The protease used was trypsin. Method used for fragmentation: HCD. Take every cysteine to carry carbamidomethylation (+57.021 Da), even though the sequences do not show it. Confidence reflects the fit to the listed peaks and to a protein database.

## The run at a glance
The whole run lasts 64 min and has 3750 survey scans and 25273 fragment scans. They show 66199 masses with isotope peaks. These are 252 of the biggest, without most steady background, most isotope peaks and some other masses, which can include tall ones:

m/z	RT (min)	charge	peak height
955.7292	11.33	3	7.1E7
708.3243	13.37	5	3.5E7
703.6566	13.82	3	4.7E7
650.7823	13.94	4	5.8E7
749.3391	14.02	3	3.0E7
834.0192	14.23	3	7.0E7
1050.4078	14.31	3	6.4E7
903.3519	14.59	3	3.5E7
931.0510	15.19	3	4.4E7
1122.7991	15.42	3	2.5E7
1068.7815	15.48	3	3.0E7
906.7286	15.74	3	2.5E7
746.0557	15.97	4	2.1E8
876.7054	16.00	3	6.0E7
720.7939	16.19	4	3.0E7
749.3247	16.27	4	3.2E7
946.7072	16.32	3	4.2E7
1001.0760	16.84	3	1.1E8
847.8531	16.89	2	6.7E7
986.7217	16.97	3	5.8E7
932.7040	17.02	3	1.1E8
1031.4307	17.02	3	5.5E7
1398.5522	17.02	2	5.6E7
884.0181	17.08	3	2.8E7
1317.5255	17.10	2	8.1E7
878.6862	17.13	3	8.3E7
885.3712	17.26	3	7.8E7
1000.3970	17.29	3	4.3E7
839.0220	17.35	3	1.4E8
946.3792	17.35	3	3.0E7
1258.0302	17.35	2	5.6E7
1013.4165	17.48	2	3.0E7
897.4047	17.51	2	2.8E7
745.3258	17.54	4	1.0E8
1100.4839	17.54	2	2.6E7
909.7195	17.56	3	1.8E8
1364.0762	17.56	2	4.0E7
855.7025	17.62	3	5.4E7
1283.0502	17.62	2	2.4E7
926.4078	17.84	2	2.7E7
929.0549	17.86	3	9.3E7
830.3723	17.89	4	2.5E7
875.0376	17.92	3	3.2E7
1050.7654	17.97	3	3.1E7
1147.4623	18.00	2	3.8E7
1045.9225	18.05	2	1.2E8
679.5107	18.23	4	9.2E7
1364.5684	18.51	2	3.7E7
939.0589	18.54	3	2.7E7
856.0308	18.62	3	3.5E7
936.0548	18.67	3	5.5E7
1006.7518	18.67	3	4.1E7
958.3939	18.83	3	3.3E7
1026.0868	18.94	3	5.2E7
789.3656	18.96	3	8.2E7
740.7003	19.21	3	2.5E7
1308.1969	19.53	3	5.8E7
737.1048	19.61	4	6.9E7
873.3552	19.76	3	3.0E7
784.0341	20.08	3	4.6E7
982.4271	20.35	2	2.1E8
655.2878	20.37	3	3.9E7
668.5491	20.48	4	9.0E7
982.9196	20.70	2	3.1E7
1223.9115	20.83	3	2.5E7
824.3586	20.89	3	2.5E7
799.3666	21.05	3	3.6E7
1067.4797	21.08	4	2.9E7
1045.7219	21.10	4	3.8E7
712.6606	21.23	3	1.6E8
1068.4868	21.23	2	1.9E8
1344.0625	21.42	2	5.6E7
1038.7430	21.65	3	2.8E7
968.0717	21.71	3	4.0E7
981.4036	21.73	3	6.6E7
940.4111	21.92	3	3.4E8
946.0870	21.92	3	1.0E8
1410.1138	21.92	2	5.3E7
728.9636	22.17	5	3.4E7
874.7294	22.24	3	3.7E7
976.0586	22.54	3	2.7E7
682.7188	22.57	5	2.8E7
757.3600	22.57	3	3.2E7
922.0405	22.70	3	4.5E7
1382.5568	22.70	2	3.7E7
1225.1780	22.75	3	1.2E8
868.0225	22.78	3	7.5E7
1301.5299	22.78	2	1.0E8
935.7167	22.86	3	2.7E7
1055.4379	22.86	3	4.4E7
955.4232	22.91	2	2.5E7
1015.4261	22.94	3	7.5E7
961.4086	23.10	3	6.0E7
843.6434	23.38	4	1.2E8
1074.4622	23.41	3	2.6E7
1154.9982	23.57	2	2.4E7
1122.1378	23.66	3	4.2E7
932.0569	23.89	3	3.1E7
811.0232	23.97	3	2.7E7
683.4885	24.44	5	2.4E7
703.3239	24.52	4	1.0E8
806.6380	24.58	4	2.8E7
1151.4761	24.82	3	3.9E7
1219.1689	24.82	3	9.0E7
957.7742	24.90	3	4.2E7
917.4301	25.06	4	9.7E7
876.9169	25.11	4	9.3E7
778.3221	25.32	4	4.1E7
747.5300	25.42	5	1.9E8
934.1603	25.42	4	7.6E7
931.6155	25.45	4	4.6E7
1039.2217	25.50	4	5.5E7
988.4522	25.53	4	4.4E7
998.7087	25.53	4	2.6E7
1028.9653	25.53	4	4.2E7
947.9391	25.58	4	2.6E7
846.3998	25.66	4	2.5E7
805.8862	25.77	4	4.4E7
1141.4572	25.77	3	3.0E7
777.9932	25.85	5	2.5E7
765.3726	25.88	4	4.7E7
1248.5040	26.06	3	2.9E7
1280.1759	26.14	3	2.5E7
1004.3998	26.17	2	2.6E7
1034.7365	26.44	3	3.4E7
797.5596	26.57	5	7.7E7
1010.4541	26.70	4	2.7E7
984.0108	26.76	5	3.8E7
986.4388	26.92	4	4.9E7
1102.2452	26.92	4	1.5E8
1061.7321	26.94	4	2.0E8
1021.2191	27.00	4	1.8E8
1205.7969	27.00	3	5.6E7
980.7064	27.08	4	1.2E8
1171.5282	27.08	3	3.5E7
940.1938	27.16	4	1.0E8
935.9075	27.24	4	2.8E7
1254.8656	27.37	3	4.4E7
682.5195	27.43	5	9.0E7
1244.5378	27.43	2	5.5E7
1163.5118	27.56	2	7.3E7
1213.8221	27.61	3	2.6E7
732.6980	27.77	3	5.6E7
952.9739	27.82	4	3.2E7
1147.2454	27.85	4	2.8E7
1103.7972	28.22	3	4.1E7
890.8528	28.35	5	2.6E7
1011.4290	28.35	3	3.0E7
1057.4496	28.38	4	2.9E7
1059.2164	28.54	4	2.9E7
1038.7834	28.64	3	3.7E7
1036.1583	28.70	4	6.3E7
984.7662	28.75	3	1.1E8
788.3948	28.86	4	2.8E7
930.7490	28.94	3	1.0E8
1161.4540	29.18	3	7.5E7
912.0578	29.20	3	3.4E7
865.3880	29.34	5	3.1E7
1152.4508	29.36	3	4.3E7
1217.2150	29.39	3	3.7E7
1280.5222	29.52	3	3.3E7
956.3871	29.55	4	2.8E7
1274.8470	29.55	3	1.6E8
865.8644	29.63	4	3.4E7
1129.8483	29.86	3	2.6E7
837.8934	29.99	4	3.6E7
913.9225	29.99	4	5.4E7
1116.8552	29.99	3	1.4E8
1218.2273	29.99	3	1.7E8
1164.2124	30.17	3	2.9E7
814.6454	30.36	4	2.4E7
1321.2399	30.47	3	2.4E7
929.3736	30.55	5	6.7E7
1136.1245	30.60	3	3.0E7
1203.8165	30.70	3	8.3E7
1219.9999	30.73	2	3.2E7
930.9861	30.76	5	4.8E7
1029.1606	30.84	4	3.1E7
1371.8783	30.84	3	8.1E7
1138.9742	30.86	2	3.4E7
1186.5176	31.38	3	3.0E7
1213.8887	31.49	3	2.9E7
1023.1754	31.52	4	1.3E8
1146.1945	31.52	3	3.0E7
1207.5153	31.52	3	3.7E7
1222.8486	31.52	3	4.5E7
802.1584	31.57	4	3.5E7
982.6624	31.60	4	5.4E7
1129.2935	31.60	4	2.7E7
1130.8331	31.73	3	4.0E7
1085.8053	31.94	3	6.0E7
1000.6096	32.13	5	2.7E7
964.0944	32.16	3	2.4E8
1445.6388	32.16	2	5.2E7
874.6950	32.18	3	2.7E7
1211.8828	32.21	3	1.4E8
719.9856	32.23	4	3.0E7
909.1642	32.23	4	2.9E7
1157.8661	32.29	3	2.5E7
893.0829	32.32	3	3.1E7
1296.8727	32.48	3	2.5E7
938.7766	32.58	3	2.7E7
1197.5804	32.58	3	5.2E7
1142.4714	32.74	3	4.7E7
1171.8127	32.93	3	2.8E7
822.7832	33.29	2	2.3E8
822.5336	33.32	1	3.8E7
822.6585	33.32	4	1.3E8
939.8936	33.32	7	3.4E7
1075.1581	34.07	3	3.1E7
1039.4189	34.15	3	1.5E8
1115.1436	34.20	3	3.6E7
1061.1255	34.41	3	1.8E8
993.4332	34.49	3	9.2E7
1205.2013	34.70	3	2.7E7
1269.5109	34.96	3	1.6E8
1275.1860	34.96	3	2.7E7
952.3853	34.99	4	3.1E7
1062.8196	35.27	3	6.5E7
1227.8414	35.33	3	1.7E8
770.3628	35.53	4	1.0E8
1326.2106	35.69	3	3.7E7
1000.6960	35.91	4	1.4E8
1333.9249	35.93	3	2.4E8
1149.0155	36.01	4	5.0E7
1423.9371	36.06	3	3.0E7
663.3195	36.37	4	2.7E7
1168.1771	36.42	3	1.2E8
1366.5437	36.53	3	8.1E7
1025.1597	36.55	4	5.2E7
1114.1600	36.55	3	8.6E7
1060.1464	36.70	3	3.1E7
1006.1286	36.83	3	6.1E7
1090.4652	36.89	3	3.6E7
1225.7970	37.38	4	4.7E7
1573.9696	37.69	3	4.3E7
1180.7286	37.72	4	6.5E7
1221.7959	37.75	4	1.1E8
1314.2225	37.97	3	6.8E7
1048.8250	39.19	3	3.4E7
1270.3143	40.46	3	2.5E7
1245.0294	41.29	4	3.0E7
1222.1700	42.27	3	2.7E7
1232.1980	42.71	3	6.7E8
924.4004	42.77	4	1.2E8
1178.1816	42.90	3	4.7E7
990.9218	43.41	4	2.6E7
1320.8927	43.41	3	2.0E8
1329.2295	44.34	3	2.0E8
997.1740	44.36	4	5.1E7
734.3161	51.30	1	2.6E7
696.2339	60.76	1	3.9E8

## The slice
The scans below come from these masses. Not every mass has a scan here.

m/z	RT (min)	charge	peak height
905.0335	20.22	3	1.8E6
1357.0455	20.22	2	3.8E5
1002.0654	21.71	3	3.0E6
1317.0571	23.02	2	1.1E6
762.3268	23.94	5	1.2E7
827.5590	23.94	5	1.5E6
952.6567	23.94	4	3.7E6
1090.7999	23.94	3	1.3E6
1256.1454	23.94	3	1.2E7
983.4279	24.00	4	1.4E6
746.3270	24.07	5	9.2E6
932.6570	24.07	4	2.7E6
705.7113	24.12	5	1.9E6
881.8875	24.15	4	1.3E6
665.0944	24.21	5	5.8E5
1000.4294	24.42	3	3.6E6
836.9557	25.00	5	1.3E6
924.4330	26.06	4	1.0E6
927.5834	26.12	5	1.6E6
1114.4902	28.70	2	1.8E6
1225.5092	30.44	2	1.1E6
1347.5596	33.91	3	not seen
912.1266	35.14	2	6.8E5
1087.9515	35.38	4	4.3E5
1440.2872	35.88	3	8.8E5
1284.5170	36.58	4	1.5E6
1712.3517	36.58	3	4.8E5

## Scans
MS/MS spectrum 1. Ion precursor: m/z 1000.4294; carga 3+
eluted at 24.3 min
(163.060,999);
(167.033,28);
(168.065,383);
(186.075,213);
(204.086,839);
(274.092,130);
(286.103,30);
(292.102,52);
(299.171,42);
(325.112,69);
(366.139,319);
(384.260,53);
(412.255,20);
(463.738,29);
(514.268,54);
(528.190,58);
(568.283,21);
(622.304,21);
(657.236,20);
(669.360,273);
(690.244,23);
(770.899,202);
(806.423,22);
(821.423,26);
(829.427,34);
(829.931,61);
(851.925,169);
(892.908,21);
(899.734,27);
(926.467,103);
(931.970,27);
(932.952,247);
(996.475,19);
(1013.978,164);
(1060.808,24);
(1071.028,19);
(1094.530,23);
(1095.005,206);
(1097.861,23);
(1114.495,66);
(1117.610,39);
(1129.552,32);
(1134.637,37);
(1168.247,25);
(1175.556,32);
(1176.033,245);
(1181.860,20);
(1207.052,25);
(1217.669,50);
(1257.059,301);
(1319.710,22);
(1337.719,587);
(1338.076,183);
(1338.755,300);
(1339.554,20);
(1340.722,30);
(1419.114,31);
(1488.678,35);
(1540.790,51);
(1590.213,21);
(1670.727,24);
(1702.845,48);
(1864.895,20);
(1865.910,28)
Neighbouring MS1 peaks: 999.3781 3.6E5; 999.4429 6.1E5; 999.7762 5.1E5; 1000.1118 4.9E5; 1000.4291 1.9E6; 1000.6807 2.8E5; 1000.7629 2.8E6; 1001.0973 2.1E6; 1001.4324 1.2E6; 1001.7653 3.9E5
First choice: GIAGLPSLHNR carrying about 1865 Da of N-glycan of unsettled composition
P(correct): 90%
Explained peaks:
(163.060,999) [n/a];
(167.033,28) [n/a];
(168.065,383) [ox HexNAc-2H2O];
(186.075,213) [ox HexNAc-H2O];
(204.086,839) [ox HexNAc];
(274.092,130) [n/a];
(286.103,30) [n/a];
(292.102,52) [n/a];
(299.171,42) [b4];
(325.112,69) [n/a];
(366.139,319) [ox HexHexNAc];
(384.260,53) [a5];
(412.255,20) [b5];
(463.738,29) [n/a];
(514.268,54) [Y2 3+];
(528.190,58) [ox Hex2HexNAc];
(568.283,21) [Y3 3+];
(622.304,21) [Y4 3+];
(657.236,20) [n/a];
(669.360,273) [Y1 2+];
(690.244,23) [n/a];
(770.899,202) [Y2 2+];
(806.423,22) [n/a];
(821.423,26) [n/a];
(829.427,34) [n/a];
(829.931,61) [n/a];
(851.925,169) [Y3 2+];
(892.908,21) [n/a];
(899.734,27) [n/a];
(926.467,103) [n/a];
(931.970,27) [n/a];
(932.952,247) [Y4 2+];
(996.475,19) [n/a];
(1013.978,164) [Y5 2+];
(1060.808,24) [n/a];
(1071.028,19) [n/a];
(1094.530,23) [n/a];
(1095.005,206) [n/a];
(1097.861,23) [n/a];
(1114.495,66) [n/a];
(1117.610,39) [n/a];
(1129.552,32) [n/a];
(1134.637,37) [Y0];
(1168.247,25) [n/a];
(1175.556,32) [n/a];
(1176.033,245) [n/a];
(1181.860,20) [n/a];
(1207.052,25) [n/a];
(1217.669,50) [n/a];
(1257.059,301) [n/a];
(1319.710,22) [n/a];
(1337.719,587) [Y1];
(1338.076,183) [n/a];
(1338.755,300) [n/a];
(1339.554,20) [n/a];
(1340.722,30) [n/a];
(1419.114,31) [n/a];
(1488.678,35) [n/a];
(1540.790,51) [Y2];
(1590.213,21) [n/a];
(1670.727,24) [n/a];
(1702.845,48) [Y3];
(1864.895,20) [Y4];
(1865.910,28) [Y4 isotope]

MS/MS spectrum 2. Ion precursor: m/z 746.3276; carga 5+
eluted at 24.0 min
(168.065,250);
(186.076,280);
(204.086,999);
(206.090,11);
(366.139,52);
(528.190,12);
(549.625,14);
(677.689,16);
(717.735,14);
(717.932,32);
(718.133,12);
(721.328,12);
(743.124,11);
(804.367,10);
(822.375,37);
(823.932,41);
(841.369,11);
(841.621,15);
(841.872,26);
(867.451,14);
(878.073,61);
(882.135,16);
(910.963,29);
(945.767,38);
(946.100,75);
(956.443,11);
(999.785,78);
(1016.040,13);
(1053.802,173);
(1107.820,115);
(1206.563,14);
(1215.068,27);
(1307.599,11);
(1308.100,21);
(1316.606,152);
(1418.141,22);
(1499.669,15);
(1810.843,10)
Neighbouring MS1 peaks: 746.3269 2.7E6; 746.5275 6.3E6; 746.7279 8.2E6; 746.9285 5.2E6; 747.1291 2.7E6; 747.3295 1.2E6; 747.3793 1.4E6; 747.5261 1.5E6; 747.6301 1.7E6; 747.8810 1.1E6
First choice: unassigned

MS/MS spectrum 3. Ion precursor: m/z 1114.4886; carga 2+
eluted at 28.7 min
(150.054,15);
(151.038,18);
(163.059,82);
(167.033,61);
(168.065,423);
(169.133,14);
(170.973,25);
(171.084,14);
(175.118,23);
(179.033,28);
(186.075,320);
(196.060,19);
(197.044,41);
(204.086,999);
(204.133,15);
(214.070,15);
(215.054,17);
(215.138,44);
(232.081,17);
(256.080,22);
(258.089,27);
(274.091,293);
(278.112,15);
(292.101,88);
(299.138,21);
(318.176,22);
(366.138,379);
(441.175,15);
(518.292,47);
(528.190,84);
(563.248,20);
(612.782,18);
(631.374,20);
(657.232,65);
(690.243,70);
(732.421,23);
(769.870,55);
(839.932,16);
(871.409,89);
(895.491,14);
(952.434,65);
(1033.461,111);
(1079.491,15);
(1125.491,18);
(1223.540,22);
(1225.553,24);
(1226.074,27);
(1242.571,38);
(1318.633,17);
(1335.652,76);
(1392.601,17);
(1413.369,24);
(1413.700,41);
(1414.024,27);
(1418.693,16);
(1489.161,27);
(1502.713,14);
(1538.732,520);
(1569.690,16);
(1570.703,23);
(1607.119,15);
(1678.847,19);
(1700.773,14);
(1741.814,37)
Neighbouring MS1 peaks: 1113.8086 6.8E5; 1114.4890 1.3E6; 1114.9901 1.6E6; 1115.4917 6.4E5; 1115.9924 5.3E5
First choice: YYNYTLSINGK plus an N-glycan near 892 Da; its composition is open
P(correct): 90%
Explained peaks:
(150.054,15) [n/a];
(151.038,18) [n/a];
(163.059,82) [n/a];
(167.033,61) [n/a];
(168.065,423) [ox HexNAc-2H2O];
(169.133,14) [n/a];
(170.973,25) [n/a];
(171.084,14) [n/a];
(175.118,23) [n/a];
(179.033,28) [n/a];
(186.075,320) [ox HexNAc-H2O];
(196.060,19) [n/a];
(197.044,41) [n/a];
(204.086,999) [ox HexNAc];
(204.133,15) [y2];
(214.070,15) [n/a];
(215.054,17) [n/a];
(215.138,44) [internal TL];
(232.081,17) [n/a];
(256.080,22) [n/a];
(258.089,27) [n/a];
(274.091,293) [n/a];
(278.112,15) [internal YN];
(292.101,88) [n/a];
(299.138,21) [a2];
(318.176,22) [y3];
(366.138,379) [ox HexHexNAc];
(441.175,15) [b3];
(518.292,47) [y5];
(528.190,84) [ox Hex2HexNAc];
(563.248,20) [n/a];
(612.782,18) [n/a];
(631.374,20) [y6];
(657.232,65) [n/a];
(690.243,70) [n/a];
(732.421,23) [y7];
(769.870,55) [Y1 2+];
(839.932,16) [n/a];
(871.409,89) [Y2 2+];
(895.491,14) [y8];
(952.434,65) [Y3 2+];
(1033.461,111) [Y4 2+];
(1079.491,15) [n/a];
(1125.491,18) [n/a];
(1223.540,22) [n/a];
(1225.553,24) [n/a];
(1226.074,27) [n/a];
(1242.571,38) [n/a];
(1318.633,17) [n/a];
(1335.652,76) [Y0];
(1392.601,17) [n/a];
(1413.369,24) [n/a];
(1413.700,41) [n/a];
(1414.024,27) [n/a];
(1418.693,16) [n/a];
(1489.161,27) [n/a];
(1502.713,14) [n/a];
(1538.732,520) [Y1];
(1569.690,16) [n/a];
(1570.703,23) [n/a];
(1607.119,15) [n/a];
(1678.847,19) [n/a];
(1700.773,14) [n/a];
(1741.814,37) [Y2]

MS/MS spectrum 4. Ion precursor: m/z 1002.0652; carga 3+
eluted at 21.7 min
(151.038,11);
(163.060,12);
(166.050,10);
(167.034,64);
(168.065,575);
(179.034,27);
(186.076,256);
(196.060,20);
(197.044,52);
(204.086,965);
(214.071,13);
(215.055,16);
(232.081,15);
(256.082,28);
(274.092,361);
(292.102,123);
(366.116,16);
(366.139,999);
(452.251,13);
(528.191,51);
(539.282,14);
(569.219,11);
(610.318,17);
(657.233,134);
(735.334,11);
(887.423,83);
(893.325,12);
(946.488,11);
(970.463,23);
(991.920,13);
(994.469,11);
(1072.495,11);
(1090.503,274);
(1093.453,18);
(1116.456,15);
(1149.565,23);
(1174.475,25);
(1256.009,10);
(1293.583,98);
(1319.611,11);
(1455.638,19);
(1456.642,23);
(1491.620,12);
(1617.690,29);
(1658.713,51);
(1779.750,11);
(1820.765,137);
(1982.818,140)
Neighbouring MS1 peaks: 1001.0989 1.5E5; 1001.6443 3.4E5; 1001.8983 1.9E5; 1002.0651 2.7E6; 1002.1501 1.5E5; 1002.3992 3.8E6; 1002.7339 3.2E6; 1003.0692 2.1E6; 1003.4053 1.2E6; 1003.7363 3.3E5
First choice: YN(+2116.76)ASSFAK
P(correct): 90%
Explained peaks:
(151.038,11) [n/a];
(163.060,12) [n/a];
(166.050,10) [n/a];
(167.034,64) [n/a];
(168.065,575) [ox HexNAc-2H2O];
(179.034,27) [n/a];
(186.076,256) [ox HexNAc-H2O];
(196.060,20) [n/a];
(197.044,52) [n/a];
(204.086,965) [ox HexNAc];
(214.071,13) [n/a];
(215.055,16) [n/a];
(232.081,15) [n/a];
(256.082,28) [n/a];
(274.092,361) [ox NeuAc-H2O];
(292.102,123) [ox NeuAc];
(366.116,16) [n/a];
(366.139,999) [ox HexHexNAc];
(452.251,13) [y4];
(528.191,51) [ox Hex2HexNAc];
(539.282,14) [y5];
(569.219,11) [n/a];
(610.318,17) [y6];
(657.233,134) [ox HexHexNAcNeuAc];
(735.334,11) [n/a];
(887.423,83) [Y0];
(893.325,12) [n/a];
(946.488,11) [n/a];
(970.463,23) [n/a];
(991.920,13) [n/a];
(994.469,11) [n/a];
(1072.495,11) [n/a];
(1090.503,274) [Y1];
(1093.453,18) [n/a];
(1116.456,15) [n/a];
(1149.565,23) [n/a];
(1174.475,25) [n/a];
(1256.009,10) [n/a];
(1293.583,98) [Y2];
(1319.611,11) [n/a];
(1455.638,19) [Y3];
(1456.642,23) [Y3 isotope];
(1491.620,12) [n/a];
(1617.690,29) [Y4];
(1658.713,51) [n/a];
(1779.750,11) [Y5];
(1820.765,137) [n/a];
(1982.818,140) [n/a]

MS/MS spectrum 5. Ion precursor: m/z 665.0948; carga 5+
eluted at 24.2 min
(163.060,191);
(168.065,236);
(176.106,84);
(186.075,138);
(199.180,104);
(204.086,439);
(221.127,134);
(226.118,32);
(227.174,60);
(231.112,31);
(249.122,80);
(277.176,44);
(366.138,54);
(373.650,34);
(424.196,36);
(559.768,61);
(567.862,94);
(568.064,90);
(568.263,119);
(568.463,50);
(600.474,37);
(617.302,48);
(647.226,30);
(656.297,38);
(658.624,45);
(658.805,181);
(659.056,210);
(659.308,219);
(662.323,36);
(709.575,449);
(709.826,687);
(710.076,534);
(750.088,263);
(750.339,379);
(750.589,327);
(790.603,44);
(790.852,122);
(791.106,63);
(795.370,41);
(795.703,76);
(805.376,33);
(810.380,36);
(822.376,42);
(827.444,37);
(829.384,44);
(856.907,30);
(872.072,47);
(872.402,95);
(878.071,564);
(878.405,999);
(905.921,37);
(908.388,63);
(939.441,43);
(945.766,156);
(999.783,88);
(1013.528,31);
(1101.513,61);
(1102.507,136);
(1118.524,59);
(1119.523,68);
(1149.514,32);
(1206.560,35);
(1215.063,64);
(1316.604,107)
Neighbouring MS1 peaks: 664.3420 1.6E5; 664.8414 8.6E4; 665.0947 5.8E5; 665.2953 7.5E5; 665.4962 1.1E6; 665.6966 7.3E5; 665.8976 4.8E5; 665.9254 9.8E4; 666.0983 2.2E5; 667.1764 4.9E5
First choice: unknown

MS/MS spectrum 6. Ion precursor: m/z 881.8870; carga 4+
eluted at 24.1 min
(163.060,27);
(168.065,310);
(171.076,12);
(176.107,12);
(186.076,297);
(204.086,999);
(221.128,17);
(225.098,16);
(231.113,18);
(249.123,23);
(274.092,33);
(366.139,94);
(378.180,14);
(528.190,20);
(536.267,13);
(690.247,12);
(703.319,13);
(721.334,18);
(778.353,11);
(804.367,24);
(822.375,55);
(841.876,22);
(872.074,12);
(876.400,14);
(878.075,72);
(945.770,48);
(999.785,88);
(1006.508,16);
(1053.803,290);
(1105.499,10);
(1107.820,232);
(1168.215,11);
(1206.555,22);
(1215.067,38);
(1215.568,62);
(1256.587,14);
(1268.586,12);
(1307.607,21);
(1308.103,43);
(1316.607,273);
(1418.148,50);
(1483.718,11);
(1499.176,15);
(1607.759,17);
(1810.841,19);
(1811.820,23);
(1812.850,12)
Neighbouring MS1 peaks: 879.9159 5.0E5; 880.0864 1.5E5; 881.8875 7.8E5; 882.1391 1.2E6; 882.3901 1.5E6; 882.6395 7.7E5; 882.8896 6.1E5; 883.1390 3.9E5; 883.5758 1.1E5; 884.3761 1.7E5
First choice: FTFTSHTPGEHQICLHSN(+1095.40)STK
P(correct): 90%
Explained peaks:
(163.060,27) [n/a];
(168.065,310) [ox HexNAc-2H2O];
(171.076,12) [n/a];
(176.107,12) [n/a];
(186.076,297) [ox HexNAc-H2O];
(204.086,999) [ox HexNAc];
(221.128,17) [a2];
(225.098,16) [internal SH];
(231.113,18) [b2-H2O];
(249.123,23) [b2];
(274.092,33) [n/a];
(366.139,94) [ox HexHexNAc];
(378.180,14) [b3-H2O];
(528.190,20) [ox Hex2HexNAc];
(536.267,13) [y5];
(690.247,12) [n/a];
(703.319,13) [b6-H2O];
(721.334,18) [b6];
(778.353,11) [n/a];
(804.367,24) [y14 2+];
(822.375,55) [b7];
(841.876,22) [n/a];
(872.074,12) [n/a];
(876.400,14) [n/a];
(878.075,72) [Y1 3+];
(945.770,48) [Y2 3+];
(999.785,88) [Y3 3+];
(1006.508,16) [n/a];
(1053.803,290) [Y4 3+];
(1105.499,10) [b10];
(1107.820,232) [Y5 3+];
(1168.215,11) [n/a];
(1206.555,22) [n/a];
(1215.067,38) [Y0 2+];
(1215.568,62) [Y0 2+ isotope];
(1256.587,14) [n/a];
(1268.586,12) [n/a];
(1307.607,21) [y11-NH3];
(1308.103,43) [n/a];
(1316.607,273) [Y1 2+];
(1418.148,50) [Y2 2+];
(1483.718,11) [b13];
(1499.176,15) [Y3 2+];
(1607.759,17) [y14];
(1810.841,19) [n/a];
(1811.820,23) [n/a];
(1812.850,12) [n/a]

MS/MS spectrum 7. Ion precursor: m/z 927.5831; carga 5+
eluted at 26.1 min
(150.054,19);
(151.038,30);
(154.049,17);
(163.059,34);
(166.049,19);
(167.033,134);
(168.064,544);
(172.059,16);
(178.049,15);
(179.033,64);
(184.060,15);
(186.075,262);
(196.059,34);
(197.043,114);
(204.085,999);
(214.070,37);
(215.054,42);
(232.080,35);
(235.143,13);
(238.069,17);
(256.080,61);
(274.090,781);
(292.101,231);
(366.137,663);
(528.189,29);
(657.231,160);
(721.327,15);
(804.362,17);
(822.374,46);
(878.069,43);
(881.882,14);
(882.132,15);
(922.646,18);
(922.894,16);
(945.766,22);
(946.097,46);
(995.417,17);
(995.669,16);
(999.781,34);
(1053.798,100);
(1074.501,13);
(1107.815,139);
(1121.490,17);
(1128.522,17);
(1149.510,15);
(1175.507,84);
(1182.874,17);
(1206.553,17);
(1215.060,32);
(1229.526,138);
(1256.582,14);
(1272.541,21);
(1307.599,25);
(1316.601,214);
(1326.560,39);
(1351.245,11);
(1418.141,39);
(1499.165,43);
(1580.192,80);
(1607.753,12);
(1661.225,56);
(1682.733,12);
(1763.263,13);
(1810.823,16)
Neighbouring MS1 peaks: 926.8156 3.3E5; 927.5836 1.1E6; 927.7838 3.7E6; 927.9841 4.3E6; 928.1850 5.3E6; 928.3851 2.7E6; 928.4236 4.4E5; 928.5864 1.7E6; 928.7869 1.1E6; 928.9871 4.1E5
First choice: no reliable match

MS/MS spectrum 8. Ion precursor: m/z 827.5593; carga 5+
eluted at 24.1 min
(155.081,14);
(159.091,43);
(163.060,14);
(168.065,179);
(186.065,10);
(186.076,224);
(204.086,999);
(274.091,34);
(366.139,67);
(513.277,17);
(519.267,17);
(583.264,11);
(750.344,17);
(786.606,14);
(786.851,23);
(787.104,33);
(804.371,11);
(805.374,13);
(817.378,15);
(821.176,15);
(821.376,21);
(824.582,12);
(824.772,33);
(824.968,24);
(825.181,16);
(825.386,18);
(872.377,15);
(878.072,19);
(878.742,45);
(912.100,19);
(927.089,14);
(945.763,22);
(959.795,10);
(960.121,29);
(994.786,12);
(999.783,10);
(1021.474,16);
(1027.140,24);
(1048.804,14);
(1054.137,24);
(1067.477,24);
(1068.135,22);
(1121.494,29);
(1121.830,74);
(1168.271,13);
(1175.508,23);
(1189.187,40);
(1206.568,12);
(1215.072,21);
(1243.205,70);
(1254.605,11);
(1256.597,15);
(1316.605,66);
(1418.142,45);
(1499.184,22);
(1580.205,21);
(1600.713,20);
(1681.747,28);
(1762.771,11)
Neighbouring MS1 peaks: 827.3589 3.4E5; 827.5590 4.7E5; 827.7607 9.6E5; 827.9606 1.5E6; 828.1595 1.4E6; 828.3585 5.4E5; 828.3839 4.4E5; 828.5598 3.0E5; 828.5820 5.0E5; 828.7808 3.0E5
First choice: unassigned

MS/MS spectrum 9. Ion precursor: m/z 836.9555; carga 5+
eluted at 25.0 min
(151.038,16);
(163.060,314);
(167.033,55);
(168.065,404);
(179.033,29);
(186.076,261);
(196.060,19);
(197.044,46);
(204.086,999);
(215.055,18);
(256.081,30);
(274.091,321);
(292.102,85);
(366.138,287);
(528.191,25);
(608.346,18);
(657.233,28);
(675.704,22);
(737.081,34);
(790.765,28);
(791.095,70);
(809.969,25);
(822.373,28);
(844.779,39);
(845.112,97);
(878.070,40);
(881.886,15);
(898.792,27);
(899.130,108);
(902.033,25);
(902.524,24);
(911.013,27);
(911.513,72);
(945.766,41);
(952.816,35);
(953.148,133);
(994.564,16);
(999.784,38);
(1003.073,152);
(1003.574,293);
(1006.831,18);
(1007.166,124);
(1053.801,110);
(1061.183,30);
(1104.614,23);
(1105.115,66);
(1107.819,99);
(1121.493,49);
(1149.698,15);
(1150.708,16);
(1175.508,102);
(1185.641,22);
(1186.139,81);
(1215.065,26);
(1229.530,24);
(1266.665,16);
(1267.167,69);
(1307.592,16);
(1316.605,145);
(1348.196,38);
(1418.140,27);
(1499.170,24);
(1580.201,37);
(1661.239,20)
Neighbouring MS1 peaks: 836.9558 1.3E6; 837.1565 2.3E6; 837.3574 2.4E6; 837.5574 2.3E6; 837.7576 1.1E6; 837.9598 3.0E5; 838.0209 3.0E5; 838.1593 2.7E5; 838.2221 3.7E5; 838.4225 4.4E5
First choice: not identified

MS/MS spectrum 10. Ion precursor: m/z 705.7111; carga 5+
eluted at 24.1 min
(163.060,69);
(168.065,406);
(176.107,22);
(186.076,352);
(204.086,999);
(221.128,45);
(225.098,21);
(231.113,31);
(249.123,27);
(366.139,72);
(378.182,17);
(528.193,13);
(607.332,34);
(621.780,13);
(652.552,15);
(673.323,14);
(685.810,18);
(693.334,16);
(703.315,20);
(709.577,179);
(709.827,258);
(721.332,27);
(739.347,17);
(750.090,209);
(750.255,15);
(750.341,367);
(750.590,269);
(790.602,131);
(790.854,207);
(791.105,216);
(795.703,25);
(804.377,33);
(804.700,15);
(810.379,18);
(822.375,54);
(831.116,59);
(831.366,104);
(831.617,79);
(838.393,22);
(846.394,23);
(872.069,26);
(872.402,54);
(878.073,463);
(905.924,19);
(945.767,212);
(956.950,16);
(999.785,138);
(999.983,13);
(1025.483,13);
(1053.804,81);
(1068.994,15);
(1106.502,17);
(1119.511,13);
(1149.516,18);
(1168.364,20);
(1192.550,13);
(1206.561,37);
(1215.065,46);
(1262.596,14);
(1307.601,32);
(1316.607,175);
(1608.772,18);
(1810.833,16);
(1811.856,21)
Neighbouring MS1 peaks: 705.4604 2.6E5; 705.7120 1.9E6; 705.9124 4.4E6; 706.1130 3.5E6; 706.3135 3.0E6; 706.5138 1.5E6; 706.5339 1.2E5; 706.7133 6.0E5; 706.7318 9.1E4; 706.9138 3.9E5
First choice: FTFTSHTPGEHQICLHSN(+1095.40)STK
P(correct): 90%
Explained peaks:
(163.060,69) [n/a];
(168.065,406) [ox HexNAc-2H2O];
(176.107,22) [n/a];
(186.076,352) [ox HexNAc-H2O];
(204.086,999) [ox HexNAc];
(221.128,45) [a2];
(225.098,21) [internal SH];
(231.113,31) [b2-H2O];
(249.123,27) [b2];
(366.139,72) [ox HexHexNAc];
(378.182,17) [b3-H2O];
(528.193,13) [ox Hex2HexNAc];
(607.332,34) [n/a];
(621.780,13) [b11 2+];
(652.552,15) [n/a];
(673.323,14) [y6];
(685.810,18) [b12 2+];
(693.334,16) [a6];
(703.315,20) [b6-H2O];
(709.577,179) [Y2 4+];
(709.827,258) [Y2 4+ isotope];
(721.332,27) [b6];
(739.347,17) [n/a];
(750.090,209) [Y3 4+];
(750.255,15) [n/a];
(750.341,367) [Y3 4+ isotope];
(750.590,269) [Y3 4+ 2nd isotope];
(790.602,131) [Y4 4+];
(790.854,207) [Y4 4+ isotope];
(791.105,216) [Y4 4+ 2nd isotope];
(795.703,25) [n/a];
(804.377,33) [y14 2+];
(804.700,15) [n/a];
(810.379,18) [Y0 3+];
(822.375,54) [b7];
(831.116,59) [Y5 4+];
(831.366,104) [Y5 4+ isotope];
(831.617,79) [Y5 4+ 2nd isotope];
(838.393,22) [n/a];
(846.394,23) [y15-NH3 2+];
(872.069,26) [n/a];
(872.402,54) [n/a];
(878.073,463) [Y1 3+];
(905.924,19) [n/a];
(945.767,212) [Y2 3+];
(956.950,16) [n/a];
(999.785,138) [Y3 3+];
(999.983,13) [n/a];
(1025.483,13) [n/a];
(1053.804,81) [Y4 3+];
(1068.994,15) [n/a];
(1106.502,17) [n/a];
(1119.511,13) [n/a];
(1149.516,18) [n/a];
(1168.364,20) [n/a];
(1192.550,13) [n/a];
(1206.561,37) [n/a];
(1215.065,46) [Y0 2+];
(1262.596,14) [n/a];
(1307.601,32) [y11-NH3];
(1316.607,175) [Y1 2+];
(1608.772,18) [n/a];
(1810.833,16) [n/a];
(1811.856,21) [n/a]

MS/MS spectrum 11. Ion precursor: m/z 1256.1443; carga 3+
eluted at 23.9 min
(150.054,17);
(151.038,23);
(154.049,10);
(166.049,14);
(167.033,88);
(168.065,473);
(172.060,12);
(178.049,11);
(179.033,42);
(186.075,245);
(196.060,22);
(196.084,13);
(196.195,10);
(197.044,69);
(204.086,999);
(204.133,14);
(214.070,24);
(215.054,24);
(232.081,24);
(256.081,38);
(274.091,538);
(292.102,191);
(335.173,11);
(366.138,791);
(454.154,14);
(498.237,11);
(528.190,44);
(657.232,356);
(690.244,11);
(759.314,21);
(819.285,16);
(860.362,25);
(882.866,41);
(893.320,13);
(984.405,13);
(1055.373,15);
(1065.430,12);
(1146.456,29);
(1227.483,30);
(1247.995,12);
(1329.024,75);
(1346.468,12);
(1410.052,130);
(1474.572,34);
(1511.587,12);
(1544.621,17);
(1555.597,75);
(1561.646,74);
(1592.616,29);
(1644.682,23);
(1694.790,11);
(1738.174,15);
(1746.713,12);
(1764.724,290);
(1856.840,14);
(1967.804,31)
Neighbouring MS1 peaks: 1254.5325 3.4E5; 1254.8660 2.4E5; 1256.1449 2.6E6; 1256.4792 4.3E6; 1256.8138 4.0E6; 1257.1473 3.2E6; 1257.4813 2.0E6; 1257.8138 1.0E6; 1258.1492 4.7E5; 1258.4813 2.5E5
First choice: ISEEN(+2204.77)ETTCYMGK
P(correct): 90%
Explained peaks:
(150.054,17) [n/a];
(151.038,23) [n/a];
(154.049,10) [n/a];
(166.049,14) [n/a];
(167.033,88) [n/a];
(168.065,473) [ox HexNAc-2H2O];
(172.060,12) [n/a];
(178.049,11) [n/a];
(179.033,42) [n/a];
(186.075,245) [ox HexNAc-H2O];
(196.060,22) [n/a];
(196.084,13) [n/a];
(196.195,10) [n/a];
(197.044,69) [n/a];
(204.086,999) [ox HexNAc];
(204.133,14) [y2];
(214.070,24) [n/a];
(215.054,24) [n/a];
(232.081,24) [n/a];
(256.081,38) [n/a];
(274.091,538) [ox NeuAc-H2O];
(292.102,191) [ox NeuAc];
(335.173,11) [y3];
(366.138,791) [ox HexHexNAc];
(454.154,14) [n/a];
(498.237,11) [y4];
(528.190,44) [ox Hex2HexNAc];
(657.232,356) [ox HexHexNAcNeuAc];
(690.244,11) [n/a];
(759.314,21) [y6];
(819.285,16) [n/a];
(860.362,25) [y7];
(882.866,41) [Y1 2+];
(893.320,13) [n/a];
(984.405,13) [Y2 2+];
(1055.373,15) [n/a];
(1065.430,12) [Y3 2+];
(1146.456,29) [Y4 2+];
(1227.483,30) [b10];
(1247.995,12) [n/a];
(1329.024,75) [n/a];
(1346.468,12) [n/a];
(1410.052,130) [n/a];
(1474.572,34) [n/a];
(1511.587,12) [n/a];
(1544.621,17) [n/a];
(1555.597,75) [n/a];
(1561.646,74) [Y0];
(1592.616,29) [n/a];
(1644.682,23) [n/a];
(1694.790,11) [n/a];
(1738.174,15) [n/a];
(1746.713,12) [n/a];
(1764.724,290) [Y1];
(1856.840,14) [n/a];
(1967.804,31) [Y2]

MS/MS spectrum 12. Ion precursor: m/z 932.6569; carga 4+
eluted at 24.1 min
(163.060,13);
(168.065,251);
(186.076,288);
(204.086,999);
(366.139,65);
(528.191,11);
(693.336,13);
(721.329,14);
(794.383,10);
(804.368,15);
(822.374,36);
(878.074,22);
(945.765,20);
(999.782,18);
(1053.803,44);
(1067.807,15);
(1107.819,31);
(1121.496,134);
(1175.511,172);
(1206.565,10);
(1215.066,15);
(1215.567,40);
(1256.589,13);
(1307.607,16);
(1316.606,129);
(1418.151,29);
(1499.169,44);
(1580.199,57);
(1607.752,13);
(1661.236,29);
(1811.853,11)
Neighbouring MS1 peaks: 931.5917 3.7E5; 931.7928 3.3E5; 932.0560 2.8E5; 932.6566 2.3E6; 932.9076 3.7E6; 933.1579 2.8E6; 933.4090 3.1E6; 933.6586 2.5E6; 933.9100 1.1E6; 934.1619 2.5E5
First choice: unidentified

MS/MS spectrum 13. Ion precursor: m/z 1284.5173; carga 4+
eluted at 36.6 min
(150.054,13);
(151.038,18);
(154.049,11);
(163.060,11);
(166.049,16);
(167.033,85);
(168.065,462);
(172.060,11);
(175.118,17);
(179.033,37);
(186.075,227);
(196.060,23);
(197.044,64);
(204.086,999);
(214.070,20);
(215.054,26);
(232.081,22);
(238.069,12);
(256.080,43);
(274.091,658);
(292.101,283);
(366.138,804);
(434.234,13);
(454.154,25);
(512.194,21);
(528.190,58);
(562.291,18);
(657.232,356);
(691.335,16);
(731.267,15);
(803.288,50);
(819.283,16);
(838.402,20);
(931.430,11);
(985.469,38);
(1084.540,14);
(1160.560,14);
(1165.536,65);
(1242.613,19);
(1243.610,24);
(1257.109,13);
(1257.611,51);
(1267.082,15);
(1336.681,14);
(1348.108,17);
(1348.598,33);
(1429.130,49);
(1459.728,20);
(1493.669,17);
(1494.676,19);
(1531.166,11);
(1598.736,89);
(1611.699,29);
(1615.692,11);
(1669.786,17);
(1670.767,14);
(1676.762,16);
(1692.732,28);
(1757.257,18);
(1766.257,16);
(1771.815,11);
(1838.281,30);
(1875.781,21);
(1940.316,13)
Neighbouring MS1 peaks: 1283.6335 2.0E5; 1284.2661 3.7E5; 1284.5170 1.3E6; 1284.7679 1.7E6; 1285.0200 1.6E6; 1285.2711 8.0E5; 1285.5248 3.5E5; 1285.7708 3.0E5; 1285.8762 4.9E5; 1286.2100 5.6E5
First choice: EN(+3007.06)LTAPGSDSAVFFEQGTTR at M+1
P(correct): 90%
Explained peaks:
(150.054,13) [n/a];
(151.038,18) [n/a];
(154.049,11) [n/a];
(163.060,11) [n/a];
(166.049,16) [n/a];
(167.033,85) [n/a];
(168.065,462) [ox HexNAc-2H2O];
(172.060,11) [n/a];
(175.118,17) [y1];
(179.033,37) [n/a];
(186.075,227) [ox HexNAc-H2O];
(196.060,23) [n/a];
(197.044,64) [n/a];
(204.086,999) [ox HexNAc];
(214.070,20) [n/a];
(215.054,26) [n/a];
(232.081,22) [n/a];
(238.069,12) [n/a];
(256.080,43) [n/a];
(274.091,658) [ox NeuAc-H2O];
(292.101,283) [ox NeuAc];
(366.138,804) [ox HexHexNAc];
(434.234,13) [y4];
(454.154,25) [n/a];
(512.194,21) [ox HexHexNAcFuc];
(528.190,58) [ox Hex2HexNAc];
(562.291,18) [y5];
(657.232,356) [ox HexHexNAcNeuAc];
(691.335,16) [y6];
(731.267,15) [n/a];
(803.288,50) [n/a];
(819.283,16) [n/a];
(838.402,20) [y7];
(931.430,11) [n/a];
(985.469,38) [y8];
(1084.540,14) [y9];
(1160.560,14) [n/a];
(1165.536,65) [Y1 2+];
(1242.613,19) [y11];
(1243.610,24) [y11 isotope];
(1257.109,13) [n/a];
(1257.611,51) [n/a];
(1267.082,15) [Y2 2+];
(1336.681,14) [n/a];
(1348.108,17) [Y3 2+];
(1348.598,33) [Y3 2+ isotope];
(1429.130,49) [Y4 2+];
(1459.728,20) [n/a];
(1493.669,17) [n/a];
(1494.676,19) [n/a];
(1531.166,11) [n/a];
(1598.736,89) [y15];
(1611.699,29) [n/a];
(1615.692,11) [n/a];
(1669.786,17) [y16];
(1670.767,14) [n/a];
(1676.762,16) [n/a];
(1692.732,28) [n/a];
(1757.257,18) [n/a];
(1766.257,16) [n/a];
(1771.815,11) [n/a];
(1838.281,30) [n/a];
(1875.781,21) [n/a];
(1940.316,13) [n/a]

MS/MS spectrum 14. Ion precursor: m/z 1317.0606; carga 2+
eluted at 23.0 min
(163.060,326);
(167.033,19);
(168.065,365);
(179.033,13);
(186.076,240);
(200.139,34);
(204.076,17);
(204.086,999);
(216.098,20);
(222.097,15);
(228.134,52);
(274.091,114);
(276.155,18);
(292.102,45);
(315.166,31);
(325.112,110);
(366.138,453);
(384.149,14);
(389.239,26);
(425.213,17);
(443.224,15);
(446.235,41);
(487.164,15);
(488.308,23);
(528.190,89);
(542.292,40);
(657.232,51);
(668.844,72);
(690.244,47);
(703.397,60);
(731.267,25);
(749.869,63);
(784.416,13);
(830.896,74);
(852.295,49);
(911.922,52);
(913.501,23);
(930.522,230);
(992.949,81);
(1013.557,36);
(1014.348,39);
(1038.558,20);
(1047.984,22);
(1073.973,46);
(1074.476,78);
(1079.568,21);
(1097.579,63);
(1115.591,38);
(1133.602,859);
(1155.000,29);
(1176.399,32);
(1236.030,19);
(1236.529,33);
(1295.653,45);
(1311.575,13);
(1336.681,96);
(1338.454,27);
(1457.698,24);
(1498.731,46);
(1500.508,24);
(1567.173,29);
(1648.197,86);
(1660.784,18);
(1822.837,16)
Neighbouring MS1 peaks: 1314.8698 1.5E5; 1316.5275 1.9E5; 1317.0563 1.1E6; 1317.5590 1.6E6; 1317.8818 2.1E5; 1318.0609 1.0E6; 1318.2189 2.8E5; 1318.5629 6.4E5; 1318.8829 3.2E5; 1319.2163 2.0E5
First choice: NISQVLEK with an N-glycan of about 1703 Da, composition not settled
P(correct): 90%
Explained peaks:
(163.060,326) [n/a];
(167.033,19) [n/a];
(168.065,365) [ox HexNAc-2H2O];
(179.033,13) [n/a];
(186.076,240) [ox HexNAc-H2O];
(200.139,34) [a2];
(204.076,17) [n/a];
(204.086,999) [ox HexNAc];
(216.098,20) [internal SQ];
(222.097,15) [n/a];
(228.134,52) [b2];
(274.091,114) [n/a];
(276.155,18) [y2];
(292.102,45) [n/a];
(315.166,31) [b3];
(325.112,110) [n/a];
(366.138,453) [ox HexHexNAc];
(384.149,14) [n/a];
(389.239,26) [y3];
(425.213,17) [b4-H2O];
(443.224,15) [b4];
(446.235,41) [n/a];
(487.164,15) [n/a];
(488.308,23) [y4];
(528.190,89) [ox Hex2HexNAc];
(542.292,40) [b5];
(657.232,51) [n/a];
(668.844,72) [Y2 2+];
(690.244,47) [n/a];
(703.397,60) [y6];
(731.267,25) [n/a];
(749.869,63) [Y3 2+];
(784.416,13) [b7];
(830.896,74) [Y4 2+];
(852.295,49) [n/a];
(911.922,52) [Y5 2+];
(913.501,23) [n/a];
(930.522,230) [Y0];
(992.949,81) [n/a];
(1013.557,36) [n/a];
(1014.348,39) [n/a];
(1038.558,20) [n/a];
(1047.984,22) [n/a];
(1073.973,46) [n/a];
(1074.476,78) [n/a];
(1079.568,21) [n/a];
(1097.579,63) [n/a];
(1115.591,38) [n/a];
(1133.602,859) [Y1];
(1155.000,29) [n/a];
(1176.399,32) [n/a];
(1236.030,19) [n/a];
(1236.529,33) [n/a];
(1295.653,45) [n/a];
(1311.575,13) [n/a];
(1336.681,96) [Y2];
(1338.454,27) [n/a];
(1457.698,24) [n/a];
(1498.731,46) [Y3];
(1500.508,24) [n/a];
(1567.173,29) [n/a];
(1648.197,86) [n/a];
(1660.784,18) [Y4];
(1822.837,16) [Y5]

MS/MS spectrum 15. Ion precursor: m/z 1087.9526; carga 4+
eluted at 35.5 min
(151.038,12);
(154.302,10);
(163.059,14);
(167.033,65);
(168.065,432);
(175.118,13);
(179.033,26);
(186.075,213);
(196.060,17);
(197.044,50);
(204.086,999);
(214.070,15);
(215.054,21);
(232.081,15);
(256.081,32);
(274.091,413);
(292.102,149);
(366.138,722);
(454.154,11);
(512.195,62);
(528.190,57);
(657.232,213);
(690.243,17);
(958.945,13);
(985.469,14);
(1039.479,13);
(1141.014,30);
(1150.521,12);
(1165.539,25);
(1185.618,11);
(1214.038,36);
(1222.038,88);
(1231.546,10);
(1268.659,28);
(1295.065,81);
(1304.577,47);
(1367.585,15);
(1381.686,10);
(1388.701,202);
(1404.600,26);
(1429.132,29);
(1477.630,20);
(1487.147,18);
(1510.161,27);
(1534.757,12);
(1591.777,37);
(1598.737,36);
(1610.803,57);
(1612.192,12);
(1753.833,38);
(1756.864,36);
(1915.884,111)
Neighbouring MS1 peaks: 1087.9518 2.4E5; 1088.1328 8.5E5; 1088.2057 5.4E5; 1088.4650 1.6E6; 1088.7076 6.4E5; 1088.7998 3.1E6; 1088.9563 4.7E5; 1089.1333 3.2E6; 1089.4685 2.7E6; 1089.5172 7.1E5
First choice: none found

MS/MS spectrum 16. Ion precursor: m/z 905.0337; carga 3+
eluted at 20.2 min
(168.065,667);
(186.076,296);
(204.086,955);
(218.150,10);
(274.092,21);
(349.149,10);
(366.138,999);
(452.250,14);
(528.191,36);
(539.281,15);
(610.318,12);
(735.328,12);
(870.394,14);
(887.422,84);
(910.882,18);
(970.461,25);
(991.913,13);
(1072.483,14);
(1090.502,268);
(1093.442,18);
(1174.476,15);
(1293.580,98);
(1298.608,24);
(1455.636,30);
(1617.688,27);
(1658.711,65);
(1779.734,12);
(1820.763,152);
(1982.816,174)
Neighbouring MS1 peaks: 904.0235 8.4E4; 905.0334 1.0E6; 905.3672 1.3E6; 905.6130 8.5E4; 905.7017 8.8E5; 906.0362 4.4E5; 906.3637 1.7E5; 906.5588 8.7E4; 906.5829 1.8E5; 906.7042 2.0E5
First choice: YN(+1825.66)ASSFAK
P(correct): 90%
Explained peaks:
(168.065,667) [ox HexNAc-2H2O];
(186.076,296) [ox HexNAc-H2O];
(204.086,955) [ox HexNAc];
(218.150,10) [y2];
(274.092,21) [n/a];
(349.149,10) [b3];
(366.138,999) [ox HexHexNAc];
(452.250,14) [y4];
(528.191,36) [ox Hex2HexNAc];
(539.281,15) [y5];
(610.318,12) [y6];
(735.328,12) [n/a];
(870.394,14) [n/a];
(887.422,84) [Y0];
(910.882,18) [n/a];
(970.461,25) [n/a];
(991.913,13) [n/a];
(1072.483,14) [n/a];
(1090.502,268) [Y1];
(1093.442,18) [n/a];
(1174.476,15) [n/a];
(1293.580,98) [Y2];
(1298.608,24) [n/a];
(1455.636,30) [Y3];
(1617.688,27) [Y4];
(1658.711,65) [n/a];
(1779.734,12) [Y5];
(1820.763,152) [n/a];
(1982.816,174) [n/a]

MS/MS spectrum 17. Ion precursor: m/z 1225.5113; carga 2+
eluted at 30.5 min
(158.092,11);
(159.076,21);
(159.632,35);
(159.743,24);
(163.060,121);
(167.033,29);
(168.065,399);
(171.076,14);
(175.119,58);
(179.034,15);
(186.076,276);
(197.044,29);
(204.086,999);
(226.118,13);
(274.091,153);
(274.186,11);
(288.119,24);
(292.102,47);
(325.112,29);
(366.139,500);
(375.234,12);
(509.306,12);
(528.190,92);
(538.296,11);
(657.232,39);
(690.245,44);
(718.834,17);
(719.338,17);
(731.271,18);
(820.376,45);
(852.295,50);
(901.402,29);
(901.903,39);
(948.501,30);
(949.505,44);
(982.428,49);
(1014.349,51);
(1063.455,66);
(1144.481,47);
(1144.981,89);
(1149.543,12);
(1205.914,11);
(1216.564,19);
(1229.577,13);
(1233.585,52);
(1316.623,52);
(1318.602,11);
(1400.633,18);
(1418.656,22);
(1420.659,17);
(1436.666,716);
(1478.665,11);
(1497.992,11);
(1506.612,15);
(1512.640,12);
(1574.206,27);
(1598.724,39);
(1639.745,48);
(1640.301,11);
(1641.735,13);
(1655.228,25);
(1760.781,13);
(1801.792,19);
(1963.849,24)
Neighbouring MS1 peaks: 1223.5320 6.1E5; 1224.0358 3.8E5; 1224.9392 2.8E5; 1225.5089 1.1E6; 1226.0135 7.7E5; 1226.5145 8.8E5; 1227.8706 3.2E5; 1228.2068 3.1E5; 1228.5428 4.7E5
First choice: SAEFFNYTVR plus an N-glycan near 1216 Da; its composition is open
P(correct): 90%
Explained peaks:
(158.092,11) [y1-NH3];
(159.076,21) [b2];
(159.632,35) [n/a];
(159.743,24) [n/a];
(163.060,121) [n/a];
(167.033,29) [n/a];
(168.065,399) [ox HexNAc-2H2O];
(171.076,14) [n/a];
(175.119,58) [y1];
(179.034,15) [n/a];
(186.076,276) [ox HexNAc-H2O];
(197.044,29) [n/a];
(204.086,999) [ox HexNAc];
(226.118,13) [n/a];
(274.091,153) [n/a];
(274.186,11) [y2];
(288.119,24) [b3];
(292.102,47) [n/a];
(325.112,29) [n/a];
(366.139,500) [ox HexHexNAc];
(375.234,12) [y3];
(509.306,12) [n/a];
(528.190,92) [ox Hex2HexNAc];
(538.296,11) [y4];
(657.232,39) [n/a];
(690.245,44) [n/a];
(718.834,17) [Y1 2+];
(719.338,17) [Y1 2+ isotope];
(731.271,18) [n/a];
(820.376,45) [Y2 2+];
(852.295,50) [n/a];
(901.402,29) [Y3 2+];
(901.903,39) [Y3 2+ isotope];
(948.501,30) [n/a];
(949.505,44) [n/a];
(982.428,49) [Y4 2+];
(1014.349,51) [n/a];
(1063.455,66) [Y5 2+];
(1144.481,47) [n/a];
(1144.981,89) [n/a];
(1149.543,12) [n/a];
(1205.914,11) [n/a];
(1216.564,19) [n/a];
(1229.577,13) [n/a];
(1233.585,52) [Y0];
(1316.623,52) [n/a];
(1318.602,11) [n/a];
(1400.633,18) [n/a];
(1418.656,22) [n/a];
(1420.659,17) [n/a];
(1436.666,716) [Y1];
(1478.665,11) [n/a];
(1497.992,11) [n/a];
(1506.612,15) [n/a];
(1512.640,12) [n/a];
(1574.206,27) [n/a];
(1598.724,39) [n/a];
(1639.745,48) [Y2];
(1640.301,11) [n/a];
(1641.735,13) [n/a];
(1655.228,25) [n/a];
(1760.781,13) [n/a];
(1801.792,19) [Y3];
(1963.849,24) [Y4]

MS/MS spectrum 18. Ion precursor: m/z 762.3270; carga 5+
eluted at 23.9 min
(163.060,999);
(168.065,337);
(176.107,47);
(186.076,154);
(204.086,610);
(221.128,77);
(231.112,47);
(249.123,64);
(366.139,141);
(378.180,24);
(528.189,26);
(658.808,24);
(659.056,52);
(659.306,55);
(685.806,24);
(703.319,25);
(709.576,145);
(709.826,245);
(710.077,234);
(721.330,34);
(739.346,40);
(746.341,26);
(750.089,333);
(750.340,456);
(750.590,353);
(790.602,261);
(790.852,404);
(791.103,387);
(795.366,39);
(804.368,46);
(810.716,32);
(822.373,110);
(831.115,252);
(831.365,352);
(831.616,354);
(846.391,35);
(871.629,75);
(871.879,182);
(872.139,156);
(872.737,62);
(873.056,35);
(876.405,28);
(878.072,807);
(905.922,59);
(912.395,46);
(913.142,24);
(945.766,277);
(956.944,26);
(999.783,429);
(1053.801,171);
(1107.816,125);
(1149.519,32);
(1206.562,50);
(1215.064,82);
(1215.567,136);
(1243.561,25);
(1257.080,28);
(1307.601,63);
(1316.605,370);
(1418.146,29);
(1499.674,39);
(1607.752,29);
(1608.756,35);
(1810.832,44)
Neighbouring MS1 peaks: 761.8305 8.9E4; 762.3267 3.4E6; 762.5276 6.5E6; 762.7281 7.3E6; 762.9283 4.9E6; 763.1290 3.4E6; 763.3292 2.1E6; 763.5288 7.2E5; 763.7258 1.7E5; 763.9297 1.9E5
First choice: FTFTSHTPGEHQICLHSN(+1378.48)STK
P(correct): 90%
Explained peaks:
(163.060,999) [n/a];
(168.065,337) [ox HexNAc-2H2O];
(176.107,47) [n/a];
(186.076,154) [ox HexNAc-H2O];
(204.086,610) [ox HexNAc];
(221.128,77) [a2];
(231.112,47) [b2-H2O];
(249.123,64) [b2];
(366.139,141) [ox HexHexNAc];
(378.180,24) [b3-H2O];
(528.189,26) [ox Hex2HexNAc];
(658.808,24) [Y1 4+];
(659.056,52) [Y1 4+ isotope];
(659.306,55) [Y1 4+ 2nd isotope];
(685.806,24) [b12 2+];
(703.319,25) [b6-H2O];
(709.576,145) [Y2 4+];
(709.826,245) [Y2 4+ isotope];
(710.077,234) [Y2 4+ 2nd isotope];
(721.330,34) [b6];
(739.346,40) [n/a];
(746.341,26) [n/a];
(750.089,333) [Y3 4+];
(750.340,456) [Y3 4+ isotope];
(750.590,353) [Y3 4+ 2nd isotope];
(790.602,261) [Y4 4+];
(790.852,404) [Y4 4+ isotope];
(791.103,387) [Y4 4+ 2nd isotope];
(795.366,39) [y14-H2O 2+];
(804.368,46) [n/a];
(810.716,32) [n/a];
(822.373,110) [b7];
(831.115,252) [Y5 4+];
(831.365,352) [Y5 4+ isotope];
(831.616,354) [Y5 4+ 2nd isotope];
(846.391,35) [y15-NH3 2+];
(871.629,75) [n/a];
(871.879,182) [n/a];
(872.139,156) [n/a];
(872.737,62) [n/a];
(873.056,35) [n/a];
(876.405,28) [n/a];
(878.072,807) [Y1 3+];
(905.922,59) [n/a];
(912.395,46) [n/a];
(913.142,24) [n/a];
(945.766,277) [Y2 3+];
(956.944,26) [n/a];
(999.783,429) [Y3 3+];
(1053.801,171) [Y4 3+];
(1107.816,125) [Y5 3+];
(1149.519,32) [n/a];
(1206.562,50) [n/a];
(1215.064,82) [Y0 2+];
(1215.567,136) [Y0 2+ isotope];
(1243.561,25) [n/a];
(1257.080,28) [n/a];
(1307.601,63) [y11-NH3];
(1316.605,370) [Y1 2+];
(1418.146,29) [Y2 2+];
(1499.674,39) [n/a];
(1607.752,29) [y14];
(1608.756,35) [y14 isotope];
(1810.832,44) [n/a]

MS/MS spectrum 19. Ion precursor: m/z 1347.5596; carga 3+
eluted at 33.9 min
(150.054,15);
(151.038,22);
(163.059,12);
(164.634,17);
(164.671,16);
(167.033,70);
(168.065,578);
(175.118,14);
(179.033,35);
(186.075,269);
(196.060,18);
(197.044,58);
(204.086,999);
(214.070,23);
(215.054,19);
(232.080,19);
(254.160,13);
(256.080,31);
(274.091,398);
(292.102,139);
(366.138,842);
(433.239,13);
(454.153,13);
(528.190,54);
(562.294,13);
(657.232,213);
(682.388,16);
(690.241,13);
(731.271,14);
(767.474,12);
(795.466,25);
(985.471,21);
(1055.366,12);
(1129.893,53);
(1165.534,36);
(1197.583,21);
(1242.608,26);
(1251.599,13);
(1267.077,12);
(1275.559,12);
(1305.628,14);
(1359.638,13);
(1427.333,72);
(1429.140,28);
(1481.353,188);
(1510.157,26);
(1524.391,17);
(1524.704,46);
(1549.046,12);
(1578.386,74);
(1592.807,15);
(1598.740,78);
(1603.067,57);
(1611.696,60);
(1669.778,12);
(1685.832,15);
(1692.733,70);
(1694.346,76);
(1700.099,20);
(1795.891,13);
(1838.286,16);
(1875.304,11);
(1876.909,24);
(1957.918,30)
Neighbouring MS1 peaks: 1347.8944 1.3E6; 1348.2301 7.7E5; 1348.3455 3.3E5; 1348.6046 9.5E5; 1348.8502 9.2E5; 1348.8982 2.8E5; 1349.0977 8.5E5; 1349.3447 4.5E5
First choice: EN(+1913.68)LTAPGSDSAVFFEQGTTR
P(correct): 90%
Explained peaks:
(150.054,15) [n/a];
(151.038,22) [n/a];
(163.059,12) [n/a];
(164.634,17) [n/a];
(164.671,16) [n/a];
(167.033,70) [n/a];
(168.065,578) [ox HexNAc-2H2O];
(175.118,14) [y1];
(179.033,35) [n/a];
(186.075,269) [ox HexNAc-H2O];
(196.060,18) [n/a];
(197.044,58) [n/a];
(204.086,999) [ox HexNAc];
(214.070,23) [n/a];
(215.054,19) [n/a];
(232.080,19) [n/a];
(254.160,13) [n/a];
(256.080,31) [n/a];
(274.091,398) [ox NeuAc-H2O];
(292.102,139) [ox NeuAc];
(366.138,842) [ox HexHexNAc];
(433.239,13) [n/a];
(454.153,13) [n/a];
(528.190,54) [ox Hex2HexNAc];
(562.294,13) [y5];
(657.232,213) [ox HexHexNAcNeuAc];
(682.388,16) [n/a];
(690.241,13) [n/a];
(731.271,14) [n/a];
(767.474,12) [n/a];
(795.466,25) [n/a];
(985.471,21) [y8];
(1055.366,12) [n/a];
(1129.893,53) [n/a];
(1165.534,36) [Y1 2+];
(1197.583,21) [n/a];
(1242.608,26) [y11];
(1251.599,13) [n/a];
(1267.077,12) [Y2 2+];
(1275.559,12) [n/a];
(1305.628,14) [n/a];
(1359.638,13) [n/a];
(1427.333,72) [n/a];
(1429.140,28) [Y4 2+];
(1481.353,188) [n/a];
(1510.157,26) [Y5 2+];
(1524.391,17) [n/a];
(1524.704,46) [n/a];
(1549.046,12) [n/a];
(1578.386,74) [n/a];
(1592.807,15) [n/a];
(1598.740,78) [y15];
(1603.067,57) [n/a];
(1611.696,60) [n/a];
(1669.778,12) [y16];
(1685.832,15) [n/a];
(1692.733,70) [n/a];
(1694.346,76) [n/a];
(1700.099,20) [n/a];
(1795.891,13) [n/a];
(1838.286,16) [n/a];
(1875.304,11) [n/a];
(1876.909,24) [n/a];
(1957.918,30) [n/a]

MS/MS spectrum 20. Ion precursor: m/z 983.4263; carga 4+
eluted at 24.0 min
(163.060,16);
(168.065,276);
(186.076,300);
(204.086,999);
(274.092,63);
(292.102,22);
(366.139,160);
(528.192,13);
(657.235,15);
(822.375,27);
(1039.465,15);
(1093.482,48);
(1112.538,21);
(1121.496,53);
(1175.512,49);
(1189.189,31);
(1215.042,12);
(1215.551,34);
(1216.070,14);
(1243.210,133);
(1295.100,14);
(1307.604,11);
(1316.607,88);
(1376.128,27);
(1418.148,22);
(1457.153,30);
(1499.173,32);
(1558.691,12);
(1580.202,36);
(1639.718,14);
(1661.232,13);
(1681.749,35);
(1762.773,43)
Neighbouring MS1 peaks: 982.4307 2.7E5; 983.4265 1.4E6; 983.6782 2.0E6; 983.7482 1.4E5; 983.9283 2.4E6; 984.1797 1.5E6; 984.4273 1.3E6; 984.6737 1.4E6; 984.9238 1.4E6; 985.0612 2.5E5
First choice: not identified

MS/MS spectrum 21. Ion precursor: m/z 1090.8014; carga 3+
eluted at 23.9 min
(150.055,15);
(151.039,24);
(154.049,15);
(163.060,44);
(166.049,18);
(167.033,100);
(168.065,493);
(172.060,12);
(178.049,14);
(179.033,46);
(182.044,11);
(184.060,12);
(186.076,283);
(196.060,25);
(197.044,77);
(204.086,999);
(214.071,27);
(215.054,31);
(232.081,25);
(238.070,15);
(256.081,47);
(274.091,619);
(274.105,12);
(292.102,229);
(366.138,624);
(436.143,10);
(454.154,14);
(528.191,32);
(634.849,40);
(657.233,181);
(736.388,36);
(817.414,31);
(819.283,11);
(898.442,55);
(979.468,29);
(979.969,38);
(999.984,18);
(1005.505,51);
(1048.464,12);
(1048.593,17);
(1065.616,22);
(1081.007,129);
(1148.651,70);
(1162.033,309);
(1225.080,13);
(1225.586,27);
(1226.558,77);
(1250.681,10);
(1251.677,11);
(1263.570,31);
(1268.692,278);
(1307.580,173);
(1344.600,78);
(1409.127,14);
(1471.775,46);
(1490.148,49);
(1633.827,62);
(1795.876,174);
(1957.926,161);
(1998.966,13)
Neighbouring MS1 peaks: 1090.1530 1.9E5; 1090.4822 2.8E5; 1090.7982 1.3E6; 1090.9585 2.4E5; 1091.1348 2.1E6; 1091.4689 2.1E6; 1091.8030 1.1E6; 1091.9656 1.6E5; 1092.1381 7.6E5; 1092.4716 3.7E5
First choice: unknown

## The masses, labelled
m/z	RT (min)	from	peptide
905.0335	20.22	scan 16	YN(+1825.66)ASSFAK
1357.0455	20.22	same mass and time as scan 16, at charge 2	YN(+1825.66)ASSFAK
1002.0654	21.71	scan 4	YN(+2116.76)ASSFAK
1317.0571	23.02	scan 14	NISQVLEK with an N-glycan of about 1703 Da, composition not settled
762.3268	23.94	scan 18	FTFTSHTPGEHQICLHSN(+1378.48)STK
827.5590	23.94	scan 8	unknown
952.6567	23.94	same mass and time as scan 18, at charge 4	FTFTSHTPGEHQICLHSN(+1378.48)STK
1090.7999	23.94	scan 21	unknown
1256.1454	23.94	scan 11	ISEEN(+2204.77)ETTCYMGK
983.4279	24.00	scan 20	unknown
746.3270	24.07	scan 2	unknown
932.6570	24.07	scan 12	unknown
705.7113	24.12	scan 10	FTFTSHTPGEHQICLHSN(+1095.40)STK
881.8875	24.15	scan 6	FTFTSHTPGEHQICLHSN(+1095.40)STK
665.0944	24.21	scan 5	unknown
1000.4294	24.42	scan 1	GIAGLPSLHNR carrying about 1865 Da of N-glycan of unsettled composition
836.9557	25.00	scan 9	unknown
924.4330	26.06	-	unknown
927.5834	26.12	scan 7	unknown
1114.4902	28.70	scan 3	YYNYTLSINGK with an N-glycan of about 892 Da, composition not settled
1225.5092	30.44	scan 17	SAEFFNYTVR carrying about 1216 Da of N-glycan of unsettled composition
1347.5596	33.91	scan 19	EN(+1913.68)LTAPGSDSAVFFEQGTTR
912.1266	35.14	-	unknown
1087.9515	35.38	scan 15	unknown
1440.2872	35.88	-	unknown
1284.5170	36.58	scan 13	EN(+3007.06)LTAPGSDSAVFFEQGTTR at M+1
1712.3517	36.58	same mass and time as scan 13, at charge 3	EN(+3007.06)LTAPGSDSAVFFEQGTTR at M+1